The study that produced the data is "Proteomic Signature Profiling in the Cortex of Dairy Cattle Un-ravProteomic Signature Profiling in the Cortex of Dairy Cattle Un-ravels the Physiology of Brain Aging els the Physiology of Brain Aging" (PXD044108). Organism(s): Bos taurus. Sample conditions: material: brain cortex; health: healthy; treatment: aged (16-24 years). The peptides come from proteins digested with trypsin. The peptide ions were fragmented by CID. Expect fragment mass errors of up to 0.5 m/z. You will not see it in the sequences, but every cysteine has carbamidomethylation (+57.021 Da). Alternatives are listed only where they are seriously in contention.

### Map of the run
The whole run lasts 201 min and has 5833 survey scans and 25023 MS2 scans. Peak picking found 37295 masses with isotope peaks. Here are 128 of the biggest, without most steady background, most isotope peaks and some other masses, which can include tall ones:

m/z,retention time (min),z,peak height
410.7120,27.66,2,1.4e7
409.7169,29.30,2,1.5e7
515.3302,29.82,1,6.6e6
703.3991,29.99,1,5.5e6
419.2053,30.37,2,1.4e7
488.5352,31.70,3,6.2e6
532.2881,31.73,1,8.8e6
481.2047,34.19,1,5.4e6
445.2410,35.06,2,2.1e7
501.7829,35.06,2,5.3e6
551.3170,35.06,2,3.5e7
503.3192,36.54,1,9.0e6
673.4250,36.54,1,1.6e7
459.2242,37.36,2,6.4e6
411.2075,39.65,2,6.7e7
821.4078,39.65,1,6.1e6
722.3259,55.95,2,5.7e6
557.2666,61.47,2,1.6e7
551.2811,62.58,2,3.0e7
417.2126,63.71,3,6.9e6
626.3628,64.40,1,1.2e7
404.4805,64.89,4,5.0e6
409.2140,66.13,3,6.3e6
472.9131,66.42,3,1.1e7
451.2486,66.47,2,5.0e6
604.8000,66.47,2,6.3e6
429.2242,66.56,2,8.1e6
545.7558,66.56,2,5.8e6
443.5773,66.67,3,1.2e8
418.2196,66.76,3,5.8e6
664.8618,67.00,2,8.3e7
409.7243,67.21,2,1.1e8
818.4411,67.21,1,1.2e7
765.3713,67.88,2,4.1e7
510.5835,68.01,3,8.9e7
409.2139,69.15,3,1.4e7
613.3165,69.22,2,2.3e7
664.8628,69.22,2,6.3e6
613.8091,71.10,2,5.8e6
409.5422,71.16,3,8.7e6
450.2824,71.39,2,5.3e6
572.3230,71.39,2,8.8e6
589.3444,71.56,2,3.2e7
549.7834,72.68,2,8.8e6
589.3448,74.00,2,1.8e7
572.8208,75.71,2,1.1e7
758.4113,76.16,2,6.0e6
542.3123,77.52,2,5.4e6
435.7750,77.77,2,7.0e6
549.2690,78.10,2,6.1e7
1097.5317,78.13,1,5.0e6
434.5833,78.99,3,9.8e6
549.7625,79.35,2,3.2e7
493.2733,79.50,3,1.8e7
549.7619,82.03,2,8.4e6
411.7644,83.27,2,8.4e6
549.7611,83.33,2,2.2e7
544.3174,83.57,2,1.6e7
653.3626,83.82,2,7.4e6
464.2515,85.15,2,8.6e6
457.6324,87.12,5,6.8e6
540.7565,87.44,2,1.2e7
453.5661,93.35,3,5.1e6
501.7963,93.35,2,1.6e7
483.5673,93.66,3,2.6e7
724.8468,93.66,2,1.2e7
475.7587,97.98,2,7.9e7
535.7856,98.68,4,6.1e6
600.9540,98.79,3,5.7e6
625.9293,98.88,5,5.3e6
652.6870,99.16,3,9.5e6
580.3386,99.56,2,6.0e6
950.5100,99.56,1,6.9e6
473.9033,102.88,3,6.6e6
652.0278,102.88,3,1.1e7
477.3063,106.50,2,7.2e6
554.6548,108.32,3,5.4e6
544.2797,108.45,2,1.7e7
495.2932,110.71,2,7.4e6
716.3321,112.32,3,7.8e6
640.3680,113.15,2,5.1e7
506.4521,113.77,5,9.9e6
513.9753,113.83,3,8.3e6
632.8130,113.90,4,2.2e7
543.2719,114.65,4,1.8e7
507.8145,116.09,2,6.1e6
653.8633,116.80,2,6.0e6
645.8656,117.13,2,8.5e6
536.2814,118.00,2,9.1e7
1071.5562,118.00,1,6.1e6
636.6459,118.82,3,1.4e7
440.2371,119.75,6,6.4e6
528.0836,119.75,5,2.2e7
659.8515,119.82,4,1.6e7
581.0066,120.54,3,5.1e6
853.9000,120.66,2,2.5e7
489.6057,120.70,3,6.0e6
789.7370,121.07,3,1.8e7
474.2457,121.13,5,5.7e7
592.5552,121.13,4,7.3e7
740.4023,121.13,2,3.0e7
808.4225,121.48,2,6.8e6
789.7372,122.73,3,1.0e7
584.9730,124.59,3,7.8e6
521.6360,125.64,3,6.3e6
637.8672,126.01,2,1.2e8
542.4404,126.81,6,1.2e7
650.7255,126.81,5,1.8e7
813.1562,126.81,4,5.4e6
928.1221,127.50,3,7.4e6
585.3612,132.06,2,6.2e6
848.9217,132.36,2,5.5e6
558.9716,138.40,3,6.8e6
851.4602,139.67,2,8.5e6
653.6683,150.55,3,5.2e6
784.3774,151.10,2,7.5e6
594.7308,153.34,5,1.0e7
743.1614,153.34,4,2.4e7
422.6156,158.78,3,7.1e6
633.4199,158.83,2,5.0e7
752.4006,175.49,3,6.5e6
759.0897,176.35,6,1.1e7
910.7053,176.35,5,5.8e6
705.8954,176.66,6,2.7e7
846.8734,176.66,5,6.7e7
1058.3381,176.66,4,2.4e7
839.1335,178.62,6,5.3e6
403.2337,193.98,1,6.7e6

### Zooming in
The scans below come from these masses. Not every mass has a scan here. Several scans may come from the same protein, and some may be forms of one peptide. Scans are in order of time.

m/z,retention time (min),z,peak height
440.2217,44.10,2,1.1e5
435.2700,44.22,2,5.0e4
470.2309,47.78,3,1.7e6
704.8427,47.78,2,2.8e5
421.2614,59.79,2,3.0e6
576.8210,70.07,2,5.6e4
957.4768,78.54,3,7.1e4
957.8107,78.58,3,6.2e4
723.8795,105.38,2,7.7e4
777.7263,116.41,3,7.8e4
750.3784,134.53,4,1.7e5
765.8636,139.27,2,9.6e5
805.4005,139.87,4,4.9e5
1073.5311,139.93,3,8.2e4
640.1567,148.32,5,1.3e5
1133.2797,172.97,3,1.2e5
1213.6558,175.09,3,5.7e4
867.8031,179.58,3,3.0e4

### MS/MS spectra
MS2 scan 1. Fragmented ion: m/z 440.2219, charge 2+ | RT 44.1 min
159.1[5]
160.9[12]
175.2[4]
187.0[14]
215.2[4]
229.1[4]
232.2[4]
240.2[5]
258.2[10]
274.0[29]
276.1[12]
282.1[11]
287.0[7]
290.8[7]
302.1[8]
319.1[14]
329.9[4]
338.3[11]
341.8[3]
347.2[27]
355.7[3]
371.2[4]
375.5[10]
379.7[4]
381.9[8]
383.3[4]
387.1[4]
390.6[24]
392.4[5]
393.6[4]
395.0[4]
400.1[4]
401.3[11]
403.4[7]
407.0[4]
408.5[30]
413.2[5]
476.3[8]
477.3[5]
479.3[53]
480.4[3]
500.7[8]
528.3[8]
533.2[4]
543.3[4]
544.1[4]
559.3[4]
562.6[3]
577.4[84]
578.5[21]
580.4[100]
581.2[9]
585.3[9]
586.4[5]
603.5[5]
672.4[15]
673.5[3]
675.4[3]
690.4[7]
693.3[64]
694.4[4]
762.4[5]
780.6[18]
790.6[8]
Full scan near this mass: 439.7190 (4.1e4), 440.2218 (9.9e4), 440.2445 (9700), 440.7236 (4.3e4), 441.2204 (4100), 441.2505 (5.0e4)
Peak identities: a_2 (159.1); y_1 (175.2); b_2 (187.0); y_2-17 (215.2); y_2 (232.2); y_3 (319.1); y_6^2+ (347.2); b_4-18 (383.3); b_4 (401.3); y_4 (479.3); y_4 13C (480.4); b_5-18 (543.3); y_5 (580.4); y_5 13C (581.2); y_6-18 (675.4); y_6 (693.3); y_6 13C (694.4); y_7-18 (762.4); y_7 (780.6)
Candidate: VSITCSGR
Confidence: 99%
Protein: a variant or close relative of IGL@ protein (IGL@, Q3T101)

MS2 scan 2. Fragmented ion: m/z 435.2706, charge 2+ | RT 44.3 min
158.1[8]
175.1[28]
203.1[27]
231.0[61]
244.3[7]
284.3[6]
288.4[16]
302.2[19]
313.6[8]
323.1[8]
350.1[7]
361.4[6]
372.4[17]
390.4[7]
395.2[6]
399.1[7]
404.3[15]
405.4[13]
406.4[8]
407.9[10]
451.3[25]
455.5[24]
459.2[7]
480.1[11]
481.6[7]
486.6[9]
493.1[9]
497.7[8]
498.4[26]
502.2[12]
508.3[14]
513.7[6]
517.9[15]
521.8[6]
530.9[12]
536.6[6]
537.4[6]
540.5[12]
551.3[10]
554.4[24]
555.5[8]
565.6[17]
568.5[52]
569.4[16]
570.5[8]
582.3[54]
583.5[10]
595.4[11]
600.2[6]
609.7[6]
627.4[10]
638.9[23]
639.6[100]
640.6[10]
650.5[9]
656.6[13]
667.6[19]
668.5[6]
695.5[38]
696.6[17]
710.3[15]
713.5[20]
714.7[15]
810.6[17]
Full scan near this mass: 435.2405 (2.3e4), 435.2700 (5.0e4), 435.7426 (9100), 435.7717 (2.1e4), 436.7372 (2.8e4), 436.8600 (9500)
Peak identities: y_1-17 (158.1); y_1 (175.1); b_3-17 (284.3); y_2 (288.4); b_4 (372.4); b_5-18 (451.3); y_4 (498.4); b_6 (582.3); b_6 13C (583.5); y_6 (656.6); b_7 (695.5); b_7 13C (696.6); y_7 (713.5)
Candidate: RGSAPILR
Confidence: 99%
Protein: Protein 4.2 (EPB42, O46510)

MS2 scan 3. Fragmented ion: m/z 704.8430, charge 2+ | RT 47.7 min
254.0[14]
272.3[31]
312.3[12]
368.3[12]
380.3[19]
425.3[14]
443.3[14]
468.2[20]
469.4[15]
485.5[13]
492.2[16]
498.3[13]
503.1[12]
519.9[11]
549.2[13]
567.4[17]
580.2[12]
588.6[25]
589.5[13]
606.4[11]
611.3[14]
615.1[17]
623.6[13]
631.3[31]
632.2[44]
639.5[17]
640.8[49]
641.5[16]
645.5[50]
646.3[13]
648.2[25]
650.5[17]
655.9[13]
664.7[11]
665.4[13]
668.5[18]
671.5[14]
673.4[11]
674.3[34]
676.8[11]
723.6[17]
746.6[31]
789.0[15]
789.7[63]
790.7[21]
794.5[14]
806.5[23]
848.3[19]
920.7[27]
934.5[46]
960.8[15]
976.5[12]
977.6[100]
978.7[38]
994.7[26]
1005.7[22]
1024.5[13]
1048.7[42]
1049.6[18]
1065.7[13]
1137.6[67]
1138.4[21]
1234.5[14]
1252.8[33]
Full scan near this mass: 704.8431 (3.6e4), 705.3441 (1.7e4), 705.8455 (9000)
Peak identities: y_2 (272.3); y_4 (485.5); y_12^2+ (640.8); y_7 (806.5); y_9-17 (977.6); y_9-17 13C (978.7); y_9 (994.7); y_10 (1065.7); b_12 (1137.6); b_12 13C (1138.4)
Candidate: GASQAGMTGYGRPR
Confidence: 99%
Protein: Transgelin (TAGLN, Q9TS87)

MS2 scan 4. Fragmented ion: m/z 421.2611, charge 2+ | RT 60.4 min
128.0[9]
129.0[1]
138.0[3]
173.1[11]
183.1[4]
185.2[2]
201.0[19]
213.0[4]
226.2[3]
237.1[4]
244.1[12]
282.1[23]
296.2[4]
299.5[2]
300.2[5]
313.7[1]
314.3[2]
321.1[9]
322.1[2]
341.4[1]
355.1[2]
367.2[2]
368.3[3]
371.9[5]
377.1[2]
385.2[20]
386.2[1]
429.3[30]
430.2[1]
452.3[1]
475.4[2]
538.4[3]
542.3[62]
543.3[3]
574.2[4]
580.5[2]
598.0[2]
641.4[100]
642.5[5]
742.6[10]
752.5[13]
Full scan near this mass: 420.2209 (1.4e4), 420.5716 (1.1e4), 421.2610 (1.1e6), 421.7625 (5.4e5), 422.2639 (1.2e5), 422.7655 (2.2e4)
Peak identities: a_2 (173.1); b_2-18 (183.1); b_2 (201.0); y_2-18 (226.2); y_2 (244.1); b_3-18 (282.1); b_3 (300.2); y_6^2+ (321.1); y_5 (542.3); y_5 13C (543.3); y_6 (641.4); y_6 13C (642.5)
Candidate: EAVVAKPK
Confidence: 95%
Protein: Dishevelled binding antagonist of beta catenin 1 (DACT1, F1MP88)

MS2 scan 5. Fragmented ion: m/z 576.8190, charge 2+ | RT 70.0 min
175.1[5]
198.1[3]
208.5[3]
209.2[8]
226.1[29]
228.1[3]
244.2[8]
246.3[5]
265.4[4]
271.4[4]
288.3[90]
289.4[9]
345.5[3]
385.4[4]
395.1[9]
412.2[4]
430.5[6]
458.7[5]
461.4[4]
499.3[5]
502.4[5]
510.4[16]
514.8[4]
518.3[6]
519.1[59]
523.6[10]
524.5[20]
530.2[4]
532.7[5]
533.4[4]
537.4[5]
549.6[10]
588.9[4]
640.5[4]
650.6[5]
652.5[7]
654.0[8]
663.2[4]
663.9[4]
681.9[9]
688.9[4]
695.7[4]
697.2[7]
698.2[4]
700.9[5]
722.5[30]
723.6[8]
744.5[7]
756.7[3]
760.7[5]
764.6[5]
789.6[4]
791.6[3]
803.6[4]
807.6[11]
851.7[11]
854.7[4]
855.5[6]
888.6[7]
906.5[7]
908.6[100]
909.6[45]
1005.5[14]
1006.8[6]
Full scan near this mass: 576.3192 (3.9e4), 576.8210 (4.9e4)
Peak identities: b_2-18 (226.1); b_2 (244.2); y_2 (246.3); b_5-18^2+ (288.3); y_3 (345.5); b_4-18 (412.2); y_9^2+ (519.1); y_6 (722.5); y_6 13C (723.6); b_7 (807.6); y_7 (851.7); b_8-18 (888.6); b_8 (906.5); y_8 (908.6); y_8 13C (909.6); b_9 (1005.5)
Candidate: DKGEYTLVVK via the M+1 peak
Confidence: 90%
Protein: Filamin A (FLNA, F1N169)

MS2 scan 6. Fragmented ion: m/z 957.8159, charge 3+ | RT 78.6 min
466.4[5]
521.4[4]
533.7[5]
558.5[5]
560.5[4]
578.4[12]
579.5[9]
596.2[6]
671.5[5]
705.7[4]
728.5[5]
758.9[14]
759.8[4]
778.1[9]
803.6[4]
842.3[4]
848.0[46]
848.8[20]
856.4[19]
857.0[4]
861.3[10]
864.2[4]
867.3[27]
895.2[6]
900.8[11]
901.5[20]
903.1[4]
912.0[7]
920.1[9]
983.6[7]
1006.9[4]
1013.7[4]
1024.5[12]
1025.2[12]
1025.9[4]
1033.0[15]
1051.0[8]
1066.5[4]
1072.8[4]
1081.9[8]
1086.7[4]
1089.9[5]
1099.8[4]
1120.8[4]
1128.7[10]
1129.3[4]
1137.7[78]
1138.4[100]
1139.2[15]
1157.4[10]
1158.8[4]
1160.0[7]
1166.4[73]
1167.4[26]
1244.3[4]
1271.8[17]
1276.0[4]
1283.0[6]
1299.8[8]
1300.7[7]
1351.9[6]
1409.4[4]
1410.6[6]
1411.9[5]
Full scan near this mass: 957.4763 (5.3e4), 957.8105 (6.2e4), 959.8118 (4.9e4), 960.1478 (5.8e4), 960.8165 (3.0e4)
Peak identities: no ion series assigned
Candidate: not identified

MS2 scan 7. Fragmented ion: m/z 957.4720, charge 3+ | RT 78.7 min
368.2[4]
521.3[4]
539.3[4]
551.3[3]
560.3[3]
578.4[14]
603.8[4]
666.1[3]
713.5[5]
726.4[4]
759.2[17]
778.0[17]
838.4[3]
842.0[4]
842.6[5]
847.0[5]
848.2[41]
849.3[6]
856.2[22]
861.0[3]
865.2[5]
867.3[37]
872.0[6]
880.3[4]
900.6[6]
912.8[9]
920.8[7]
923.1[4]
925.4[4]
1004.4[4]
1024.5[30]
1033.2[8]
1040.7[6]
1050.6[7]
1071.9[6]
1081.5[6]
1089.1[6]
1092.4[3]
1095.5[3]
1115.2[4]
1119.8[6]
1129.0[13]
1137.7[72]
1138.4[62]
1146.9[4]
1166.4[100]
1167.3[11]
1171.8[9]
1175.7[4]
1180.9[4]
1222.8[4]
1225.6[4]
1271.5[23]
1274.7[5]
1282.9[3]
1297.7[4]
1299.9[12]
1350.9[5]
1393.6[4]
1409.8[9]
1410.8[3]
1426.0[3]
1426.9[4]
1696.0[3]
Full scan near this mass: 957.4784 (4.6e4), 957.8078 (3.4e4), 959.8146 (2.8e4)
Peak identities: no ion series assigned
Candidate: none found

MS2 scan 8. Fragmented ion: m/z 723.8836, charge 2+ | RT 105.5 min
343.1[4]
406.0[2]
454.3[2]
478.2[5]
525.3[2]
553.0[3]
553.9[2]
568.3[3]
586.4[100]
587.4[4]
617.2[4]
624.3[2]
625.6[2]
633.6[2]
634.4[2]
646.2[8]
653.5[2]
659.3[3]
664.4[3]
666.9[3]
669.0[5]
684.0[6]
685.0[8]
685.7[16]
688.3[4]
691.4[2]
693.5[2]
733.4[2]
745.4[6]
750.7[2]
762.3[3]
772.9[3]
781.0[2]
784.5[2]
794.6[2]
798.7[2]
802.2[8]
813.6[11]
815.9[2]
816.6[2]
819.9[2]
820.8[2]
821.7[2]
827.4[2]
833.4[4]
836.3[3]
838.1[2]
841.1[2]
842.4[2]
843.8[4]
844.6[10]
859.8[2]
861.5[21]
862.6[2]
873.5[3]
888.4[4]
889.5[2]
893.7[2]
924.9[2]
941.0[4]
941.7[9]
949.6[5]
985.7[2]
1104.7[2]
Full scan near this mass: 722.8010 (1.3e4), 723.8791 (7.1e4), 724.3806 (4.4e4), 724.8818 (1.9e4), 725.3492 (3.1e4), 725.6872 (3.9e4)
Peak identities: y_6 (586.4); y_6 13C (587.4); y_7 (685.7); b_6-17 (745.4); b_6 (762.3); y_8 (813.6); b_7-17 (844.6); b_7 (861.5); b_7 13C (862.6); y_9 (941.7)
Candidate: VGWYQQVPGSGLR
Confidence: 99%
Protein: a variant or close relative of IGL@ protein (IGL@, Q3T101)

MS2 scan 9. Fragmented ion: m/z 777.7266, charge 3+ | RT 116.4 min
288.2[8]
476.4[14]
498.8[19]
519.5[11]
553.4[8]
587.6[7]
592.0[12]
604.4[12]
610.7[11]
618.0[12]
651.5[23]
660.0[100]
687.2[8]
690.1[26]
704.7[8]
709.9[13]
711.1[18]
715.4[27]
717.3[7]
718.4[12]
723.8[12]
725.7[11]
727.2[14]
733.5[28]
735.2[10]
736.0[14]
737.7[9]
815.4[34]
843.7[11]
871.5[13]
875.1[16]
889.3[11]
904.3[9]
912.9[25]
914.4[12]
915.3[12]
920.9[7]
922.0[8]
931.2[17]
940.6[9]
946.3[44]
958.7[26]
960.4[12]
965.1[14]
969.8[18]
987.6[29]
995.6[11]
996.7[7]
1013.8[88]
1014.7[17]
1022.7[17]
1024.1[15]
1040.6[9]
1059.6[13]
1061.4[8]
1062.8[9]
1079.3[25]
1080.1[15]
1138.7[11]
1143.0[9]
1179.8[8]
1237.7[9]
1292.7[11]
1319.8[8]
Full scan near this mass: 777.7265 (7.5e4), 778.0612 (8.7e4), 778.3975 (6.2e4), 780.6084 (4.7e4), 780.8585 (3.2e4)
Peak identities: y_2 (288.2); y_5 (587.6); y_11^2+ (660.0); y_6 (715.4); b_14-18^2+ (736.0); y_7 (843.7); y_8 (914.4); b_19-18^2+ or b_10 (1013.8); b_19^2+ (1022.7); y_9 (1061.4); b_20^2+ (1079.3)
Candidate: LTAMATHSSLPCFAQQDIAIR
Confidence: 99%
Protein: Protein 4.2 (EPB42, O46510)

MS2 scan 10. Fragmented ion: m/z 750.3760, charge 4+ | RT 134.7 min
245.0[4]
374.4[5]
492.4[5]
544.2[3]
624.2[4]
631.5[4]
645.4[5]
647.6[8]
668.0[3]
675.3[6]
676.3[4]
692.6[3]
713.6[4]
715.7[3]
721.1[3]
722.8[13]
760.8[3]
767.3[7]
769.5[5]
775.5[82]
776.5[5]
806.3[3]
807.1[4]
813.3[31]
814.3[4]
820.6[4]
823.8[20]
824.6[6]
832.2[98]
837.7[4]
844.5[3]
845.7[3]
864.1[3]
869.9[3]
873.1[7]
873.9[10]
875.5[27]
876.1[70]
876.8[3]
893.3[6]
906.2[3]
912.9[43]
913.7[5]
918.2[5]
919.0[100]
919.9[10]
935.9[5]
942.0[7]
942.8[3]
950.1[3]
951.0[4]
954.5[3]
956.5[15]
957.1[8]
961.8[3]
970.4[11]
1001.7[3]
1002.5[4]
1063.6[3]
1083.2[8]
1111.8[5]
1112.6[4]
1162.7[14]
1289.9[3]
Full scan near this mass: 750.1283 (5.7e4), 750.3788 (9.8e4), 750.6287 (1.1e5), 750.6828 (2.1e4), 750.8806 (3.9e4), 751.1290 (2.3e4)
Peak identities: y_4 (492.4); b_5-18 (544.2); y_19^3+ (722.8); y_21^3+ (775.5); y_14^2+ (823.8); y_23^3+ (832.2); y_15^2+ (873.1); y_24^3+ (875.5); y_25^3+ (919.0); y_26^3+ (956.5); y_17^2+ (970.4); y_9 (1063.6); y_19^2+ (1083.2); y_20^2+ (1111.8)
Candidate: MLEMGITGPEGHVLSRPEELEAEAVFR via the M+1 peak
Confidence: 50%
Other candidates: MLEMGITGPEGHVLSR(cit)PEELEAEAVFR 20%
Protein: DPYSL3 protein (DPYSL3, A7MBI5), if the peptide is right

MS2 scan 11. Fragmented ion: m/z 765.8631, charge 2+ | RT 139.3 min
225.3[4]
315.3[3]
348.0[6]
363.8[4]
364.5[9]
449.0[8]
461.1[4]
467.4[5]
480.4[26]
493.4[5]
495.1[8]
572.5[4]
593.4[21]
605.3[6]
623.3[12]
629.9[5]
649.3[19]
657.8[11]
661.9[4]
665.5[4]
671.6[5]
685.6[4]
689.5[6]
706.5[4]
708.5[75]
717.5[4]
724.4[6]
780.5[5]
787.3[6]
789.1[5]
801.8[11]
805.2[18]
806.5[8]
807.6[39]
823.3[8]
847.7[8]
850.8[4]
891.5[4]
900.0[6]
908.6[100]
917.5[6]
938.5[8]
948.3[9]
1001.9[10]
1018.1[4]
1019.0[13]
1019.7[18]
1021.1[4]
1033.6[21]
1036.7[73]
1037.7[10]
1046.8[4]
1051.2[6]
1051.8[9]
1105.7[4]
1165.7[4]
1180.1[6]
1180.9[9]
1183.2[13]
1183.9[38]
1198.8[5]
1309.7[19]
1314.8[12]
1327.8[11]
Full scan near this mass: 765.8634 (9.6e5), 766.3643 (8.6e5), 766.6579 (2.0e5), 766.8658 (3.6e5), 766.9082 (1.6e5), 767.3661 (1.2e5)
Peak identities: y_3-18 (315.3); a_4 (467.4); y_4 (480.4); y_5 (593.4); b_5-18 (605.3); b_5 (623.3); y_6 (708.5); b_6 (724.4); y_7 (807.6); y_8-17 (891.5); y_8 (908.6); b_8 (938.5); y_9-17 (1019.7); b_9-18 (1033.6); y_9 (1036.7); y_9 13C (1037.7); y_10-18 (1165.7); y_10 (1183.9); b_10 (1198.8); b_11-18 (1309.7); y_11 (1314.8); b_11 (1327.8)
Candidate: TDMFQTVDLFEGK
Confidence: 99%
Protein: Transgelin (TAGLN, Q9TS87)

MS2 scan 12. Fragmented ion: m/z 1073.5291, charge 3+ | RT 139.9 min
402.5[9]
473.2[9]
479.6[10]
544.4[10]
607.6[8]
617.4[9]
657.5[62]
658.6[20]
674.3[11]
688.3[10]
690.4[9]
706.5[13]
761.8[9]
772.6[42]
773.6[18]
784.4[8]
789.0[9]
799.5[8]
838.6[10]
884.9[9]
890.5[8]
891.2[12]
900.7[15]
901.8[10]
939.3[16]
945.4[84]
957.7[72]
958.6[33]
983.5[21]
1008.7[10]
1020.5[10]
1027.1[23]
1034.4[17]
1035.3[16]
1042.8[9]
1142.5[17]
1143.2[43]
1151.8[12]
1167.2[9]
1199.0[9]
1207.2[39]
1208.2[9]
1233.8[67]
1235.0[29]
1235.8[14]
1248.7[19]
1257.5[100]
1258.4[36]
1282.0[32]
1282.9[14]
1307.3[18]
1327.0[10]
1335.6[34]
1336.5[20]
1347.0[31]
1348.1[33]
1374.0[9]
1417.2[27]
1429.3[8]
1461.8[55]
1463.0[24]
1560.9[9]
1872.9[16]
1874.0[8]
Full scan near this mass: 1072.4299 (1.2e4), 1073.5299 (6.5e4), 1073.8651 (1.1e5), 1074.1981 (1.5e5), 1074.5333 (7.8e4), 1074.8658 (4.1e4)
Peak identities: y_9^2+ (479.6); y_5 (544.4); y_11^2+ (617.4); y_6 (657.5); y_6 13C (658.6); y_12^2+ (674.3); y_18^3+ (690.4); b_7 (706.5); y_7 (772.6); y_7 13C (773.6); y_22^3+ (838.6); y_24^3+ (890.5); y_8 (900.7); y_8 13C (901.8); y_9 (957.7); y_9 13C (958.6); y_26^3+ (983.5); y_20^2+ (1142.5); y_11 (1233.8); y_11 13C (1235.0); y_22^2+ (1257.5); b_23^2+ (1282.0); y_24^2+ (1335.6); y_12 (1347.0); b_25^2+ (1374.0); y_25^2+ (1417.2); y_13 (1461.8); y_13 13C (1463.0); y_14 (1560.9); b_17 (1872.9); b_17 13C (1874.0)
Candidate: AAEDYGVTKTDMFQTVDLFEGKDLAAVQR
Confidence: 99%
Protein: Transgelin (TAGLN, Q9TS87)

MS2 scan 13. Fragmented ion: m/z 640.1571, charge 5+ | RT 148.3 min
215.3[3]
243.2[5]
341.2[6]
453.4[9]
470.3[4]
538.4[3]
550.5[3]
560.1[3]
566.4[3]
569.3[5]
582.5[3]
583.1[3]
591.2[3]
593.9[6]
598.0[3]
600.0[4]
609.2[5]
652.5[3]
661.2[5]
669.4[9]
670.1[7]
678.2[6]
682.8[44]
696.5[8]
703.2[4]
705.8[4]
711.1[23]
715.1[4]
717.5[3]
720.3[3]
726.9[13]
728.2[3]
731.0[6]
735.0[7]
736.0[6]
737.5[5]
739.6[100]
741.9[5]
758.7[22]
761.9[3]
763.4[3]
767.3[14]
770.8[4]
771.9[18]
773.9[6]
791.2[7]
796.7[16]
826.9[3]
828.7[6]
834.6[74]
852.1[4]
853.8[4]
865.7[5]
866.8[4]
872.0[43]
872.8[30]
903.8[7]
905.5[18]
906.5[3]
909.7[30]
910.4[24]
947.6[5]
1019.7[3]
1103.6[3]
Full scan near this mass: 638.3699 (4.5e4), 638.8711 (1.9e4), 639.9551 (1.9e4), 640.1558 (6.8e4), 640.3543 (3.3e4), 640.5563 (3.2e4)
Peak identities: y_8^2+ (453.4); b_4 (470.3); y_12^2+ (669.4); b_6 (696.5); y_21^3+ (796.7); y_22^3+ (834.6); y_23^3+ (872.0); b_15^2+ (872.8); y_8 (905.5); y_24^3+ (909.7)
Candidate: LENLLLLDLQHNKLSDGVFKPDTFQGLK via the M+1 peak
Confidence: 80%
Protein: Prolargin (PRELP, Q9GKN8), if the peptide is right

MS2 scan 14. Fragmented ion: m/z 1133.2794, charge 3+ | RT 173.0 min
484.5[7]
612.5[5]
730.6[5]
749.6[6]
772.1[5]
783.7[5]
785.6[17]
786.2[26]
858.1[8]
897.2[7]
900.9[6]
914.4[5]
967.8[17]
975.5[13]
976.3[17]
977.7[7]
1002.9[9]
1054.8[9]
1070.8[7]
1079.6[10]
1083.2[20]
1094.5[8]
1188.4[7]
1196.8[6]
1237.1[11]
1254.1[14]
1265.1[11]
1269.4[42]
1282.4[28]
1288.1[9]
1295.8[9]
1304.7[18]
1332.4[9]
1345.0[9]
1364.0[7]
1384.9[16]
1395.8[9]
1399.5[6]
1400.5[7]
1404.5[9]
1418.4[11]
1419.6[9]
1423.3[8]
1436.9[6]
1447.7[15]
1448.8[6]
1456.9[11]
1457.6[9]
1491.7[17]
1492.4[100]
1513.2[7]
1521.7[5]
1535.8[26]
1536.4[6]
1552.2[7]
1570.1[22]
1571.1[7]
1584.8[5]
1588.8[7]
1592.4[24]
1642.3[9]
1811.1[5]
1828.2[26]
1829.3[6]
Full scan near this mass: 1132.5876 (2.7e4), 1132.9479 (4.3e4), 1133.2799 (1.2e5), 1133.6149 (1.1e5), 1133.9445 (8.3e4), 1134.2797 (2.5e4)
Peak identities: y_21^3+ (749.6); y_14^2+ (786.2); b_17^2+ (858.1); y_18^2+ (976.3); b_20-18^2+ (1002.9); y_24^2+ (1269.4); y_25-18^2+ (1295.8); y_25^2+ (1304.7); b_27^2+ (1399.5); b_14 (1447.7); y_13-17 (1456.9); y_28^2+ (1492.4); y_29^2+ (1535.8); b_30^2+ (1570.1); y_30^2+ (1592.4); b_18 (1828.2); b_18 13C (1829.3)
Candidate: LTISPDYAYGATGHPGIIPPN(deam)ATLIFDVELLK
Confidence: 65%
Protein: Peptidyl-prolyl cis-trans isomerase FKBP1A (FKBP1A, P18203), if the peptide is right

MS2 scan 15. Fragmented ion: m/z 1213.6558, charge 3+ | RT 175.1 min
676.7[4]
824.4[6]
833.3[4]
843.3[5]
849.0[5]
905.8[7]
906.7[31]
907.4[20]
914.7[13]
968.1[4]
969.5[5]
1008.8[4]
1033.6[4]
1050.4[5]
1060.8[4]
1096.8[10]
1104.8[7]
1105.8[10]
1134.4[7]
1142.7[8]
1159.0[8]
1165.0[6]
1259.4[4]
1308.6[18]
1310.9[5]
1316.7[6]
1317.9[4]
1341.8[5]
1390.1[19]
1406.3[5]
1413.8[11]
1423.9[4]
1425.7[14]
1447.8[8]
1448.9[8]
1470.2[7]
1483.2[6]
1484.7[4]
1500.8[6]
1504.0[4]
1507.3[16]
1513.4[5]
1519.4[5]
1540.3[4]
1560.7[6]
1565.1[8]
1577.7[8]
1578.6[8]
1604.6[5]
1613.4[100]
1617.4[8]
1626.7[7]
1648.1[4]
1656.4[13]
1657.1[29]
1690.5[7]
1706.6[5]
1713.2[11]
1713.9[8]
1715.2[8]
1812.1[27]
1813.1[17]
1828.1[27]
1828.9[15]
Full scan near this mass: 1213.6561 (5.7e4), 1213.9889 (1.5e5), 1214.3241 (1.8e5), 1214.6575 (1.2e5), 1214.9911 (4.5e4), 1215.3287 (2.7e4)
Peak identities: y_16^2+ (906.7); b_18^2+ (914.7); y_20^2+ (1096.8); y_9 (1105.8); y_25^2+ (1308.6); y_26^2+ or b_27-18^2+ (1390.1); y_27^2+ (1425.7); b_14 (1447.8); y_13 (1504.0); y_31^2+ (1656.4); y_32^2+ (1713.2); y_15 (1715.2); y_16 (1812.1); y_16 13C (1813.1); b_18 (1828.1); b_18 13C (1828.9)
Candidate: LTISPDYAYGATGHPGIIPPNATLIFDVELLKLE
Confidence: 90%
Protein: Peptidyl-prolyl cis-trans isomerase FKBP1A (FKBP1A, P18203)

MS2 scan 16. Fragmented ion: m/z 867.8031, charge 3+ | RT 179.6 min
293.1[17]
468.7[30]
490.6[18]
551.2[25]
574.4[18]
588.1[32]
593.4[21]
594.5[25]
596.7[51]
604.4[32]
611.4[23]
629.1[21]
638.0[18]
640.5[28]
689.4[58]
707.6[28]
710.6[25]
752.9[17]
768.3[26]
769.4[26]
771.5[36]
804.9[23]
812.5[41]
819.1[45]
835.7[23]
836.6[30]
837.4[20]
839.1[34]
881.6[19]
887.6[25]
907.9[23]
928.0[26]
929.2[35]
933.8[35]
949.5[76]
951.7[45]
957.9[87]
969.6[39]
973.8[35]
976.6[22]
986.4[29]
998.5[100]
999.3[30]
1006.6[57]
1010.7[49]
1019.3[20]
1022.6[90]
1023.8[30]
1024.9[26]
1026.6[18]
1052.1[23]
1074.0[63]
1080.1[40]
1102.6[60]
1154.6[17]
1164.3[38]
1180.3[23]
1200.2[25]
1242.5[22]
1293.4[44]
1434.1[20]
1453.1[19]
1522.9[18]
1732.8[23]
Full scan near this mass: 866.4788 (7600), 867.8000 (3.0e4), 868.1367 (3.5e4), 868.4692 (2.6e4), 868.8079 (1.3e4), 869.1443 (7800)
Peak identities: y_5 (588.1); y_6 (689.4); y_7 (836.6); y_7 13C (837.4); b_9-18 (949.5); y_8 (951.7); y_9 (1022.6)
Candidate: LKPELAGEELWSLLADFTNVVEK
Confidence: 90%
Protein: Afamin (AFM, G3MYZ3)

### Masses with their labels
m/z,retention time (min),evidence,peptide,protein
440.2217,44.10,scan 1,VSITCSGR,a variant or close relative of IGL@
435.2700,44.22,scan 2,RGSAPILR,EPB42
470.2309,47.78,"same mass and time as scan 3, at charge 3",GASQAGMTGYGRPR,TAGLN
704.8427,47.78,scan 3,GASQAGMTGYGRPR,TAGLN
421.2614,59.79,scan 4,EAVVAKPK,DACT1
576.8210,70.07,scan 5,DKGEYTLVVK via the M+1 peak,FLNA
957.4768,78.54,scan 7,unknown,-
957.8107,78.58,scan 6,unknown,-
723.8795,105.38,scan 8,VGWYQQVPGSGLR,a variant or close relative of IGL@
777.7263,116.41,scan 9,LTAMATHSSLPCFAQQDIAIR,EPB42
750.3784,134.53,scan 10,MLEMGITGPEGHVLSRPEELEAEAVFR via the M+1 peak (uncertain),"DPYSL3, if the peptide is right"
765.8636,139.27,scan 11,TDMFQTVDLFEGK,TAGLN
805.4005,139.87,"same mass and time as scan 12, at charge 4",AAEDYGVTKTDMFQTVDLFEGKDLAAVQR,TAGLN
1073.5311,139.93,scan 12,AAEDYGVTKTDMFQTVDLFEGKDLAAVQR,TAGLN
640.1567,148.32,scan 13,LENLLLLDLQHNKLSDGVFKPDTFQGLK via the M+1 peak (uncertain),"PRELP, if the peptide is right"
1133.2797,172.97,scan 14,LTISPDYAYGATGHPGIIPPN(deam)ATLIFDVELLK (uncertain),"FKBP1A, if the peptide is right"
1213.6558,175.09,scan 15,LTISPDYAYGATGHPGIIPPNATLIFDVELLKLE,FKBP1A
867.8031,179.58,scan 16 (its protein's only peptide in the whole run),LKPELAGEELWSLLADFTNVVEK,AFM (rests on one peptide)

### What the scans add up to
- Scans 1 and 8: 2 peptides of IGL@ protein (IGL@, Q3T101) or of its close relatives.
- Scans 2 and 9: 2 peptides of Protein 4.2 (EPB42, O46510). These scans cover residues 245-252 and 562-582 of its 687 residues.
- Scans 3, 11 and 12: 3 peptides of Transgelin (TAGLN, Q9TS87). These scans cover residues 100-128 and 184-197 of its 201 residues.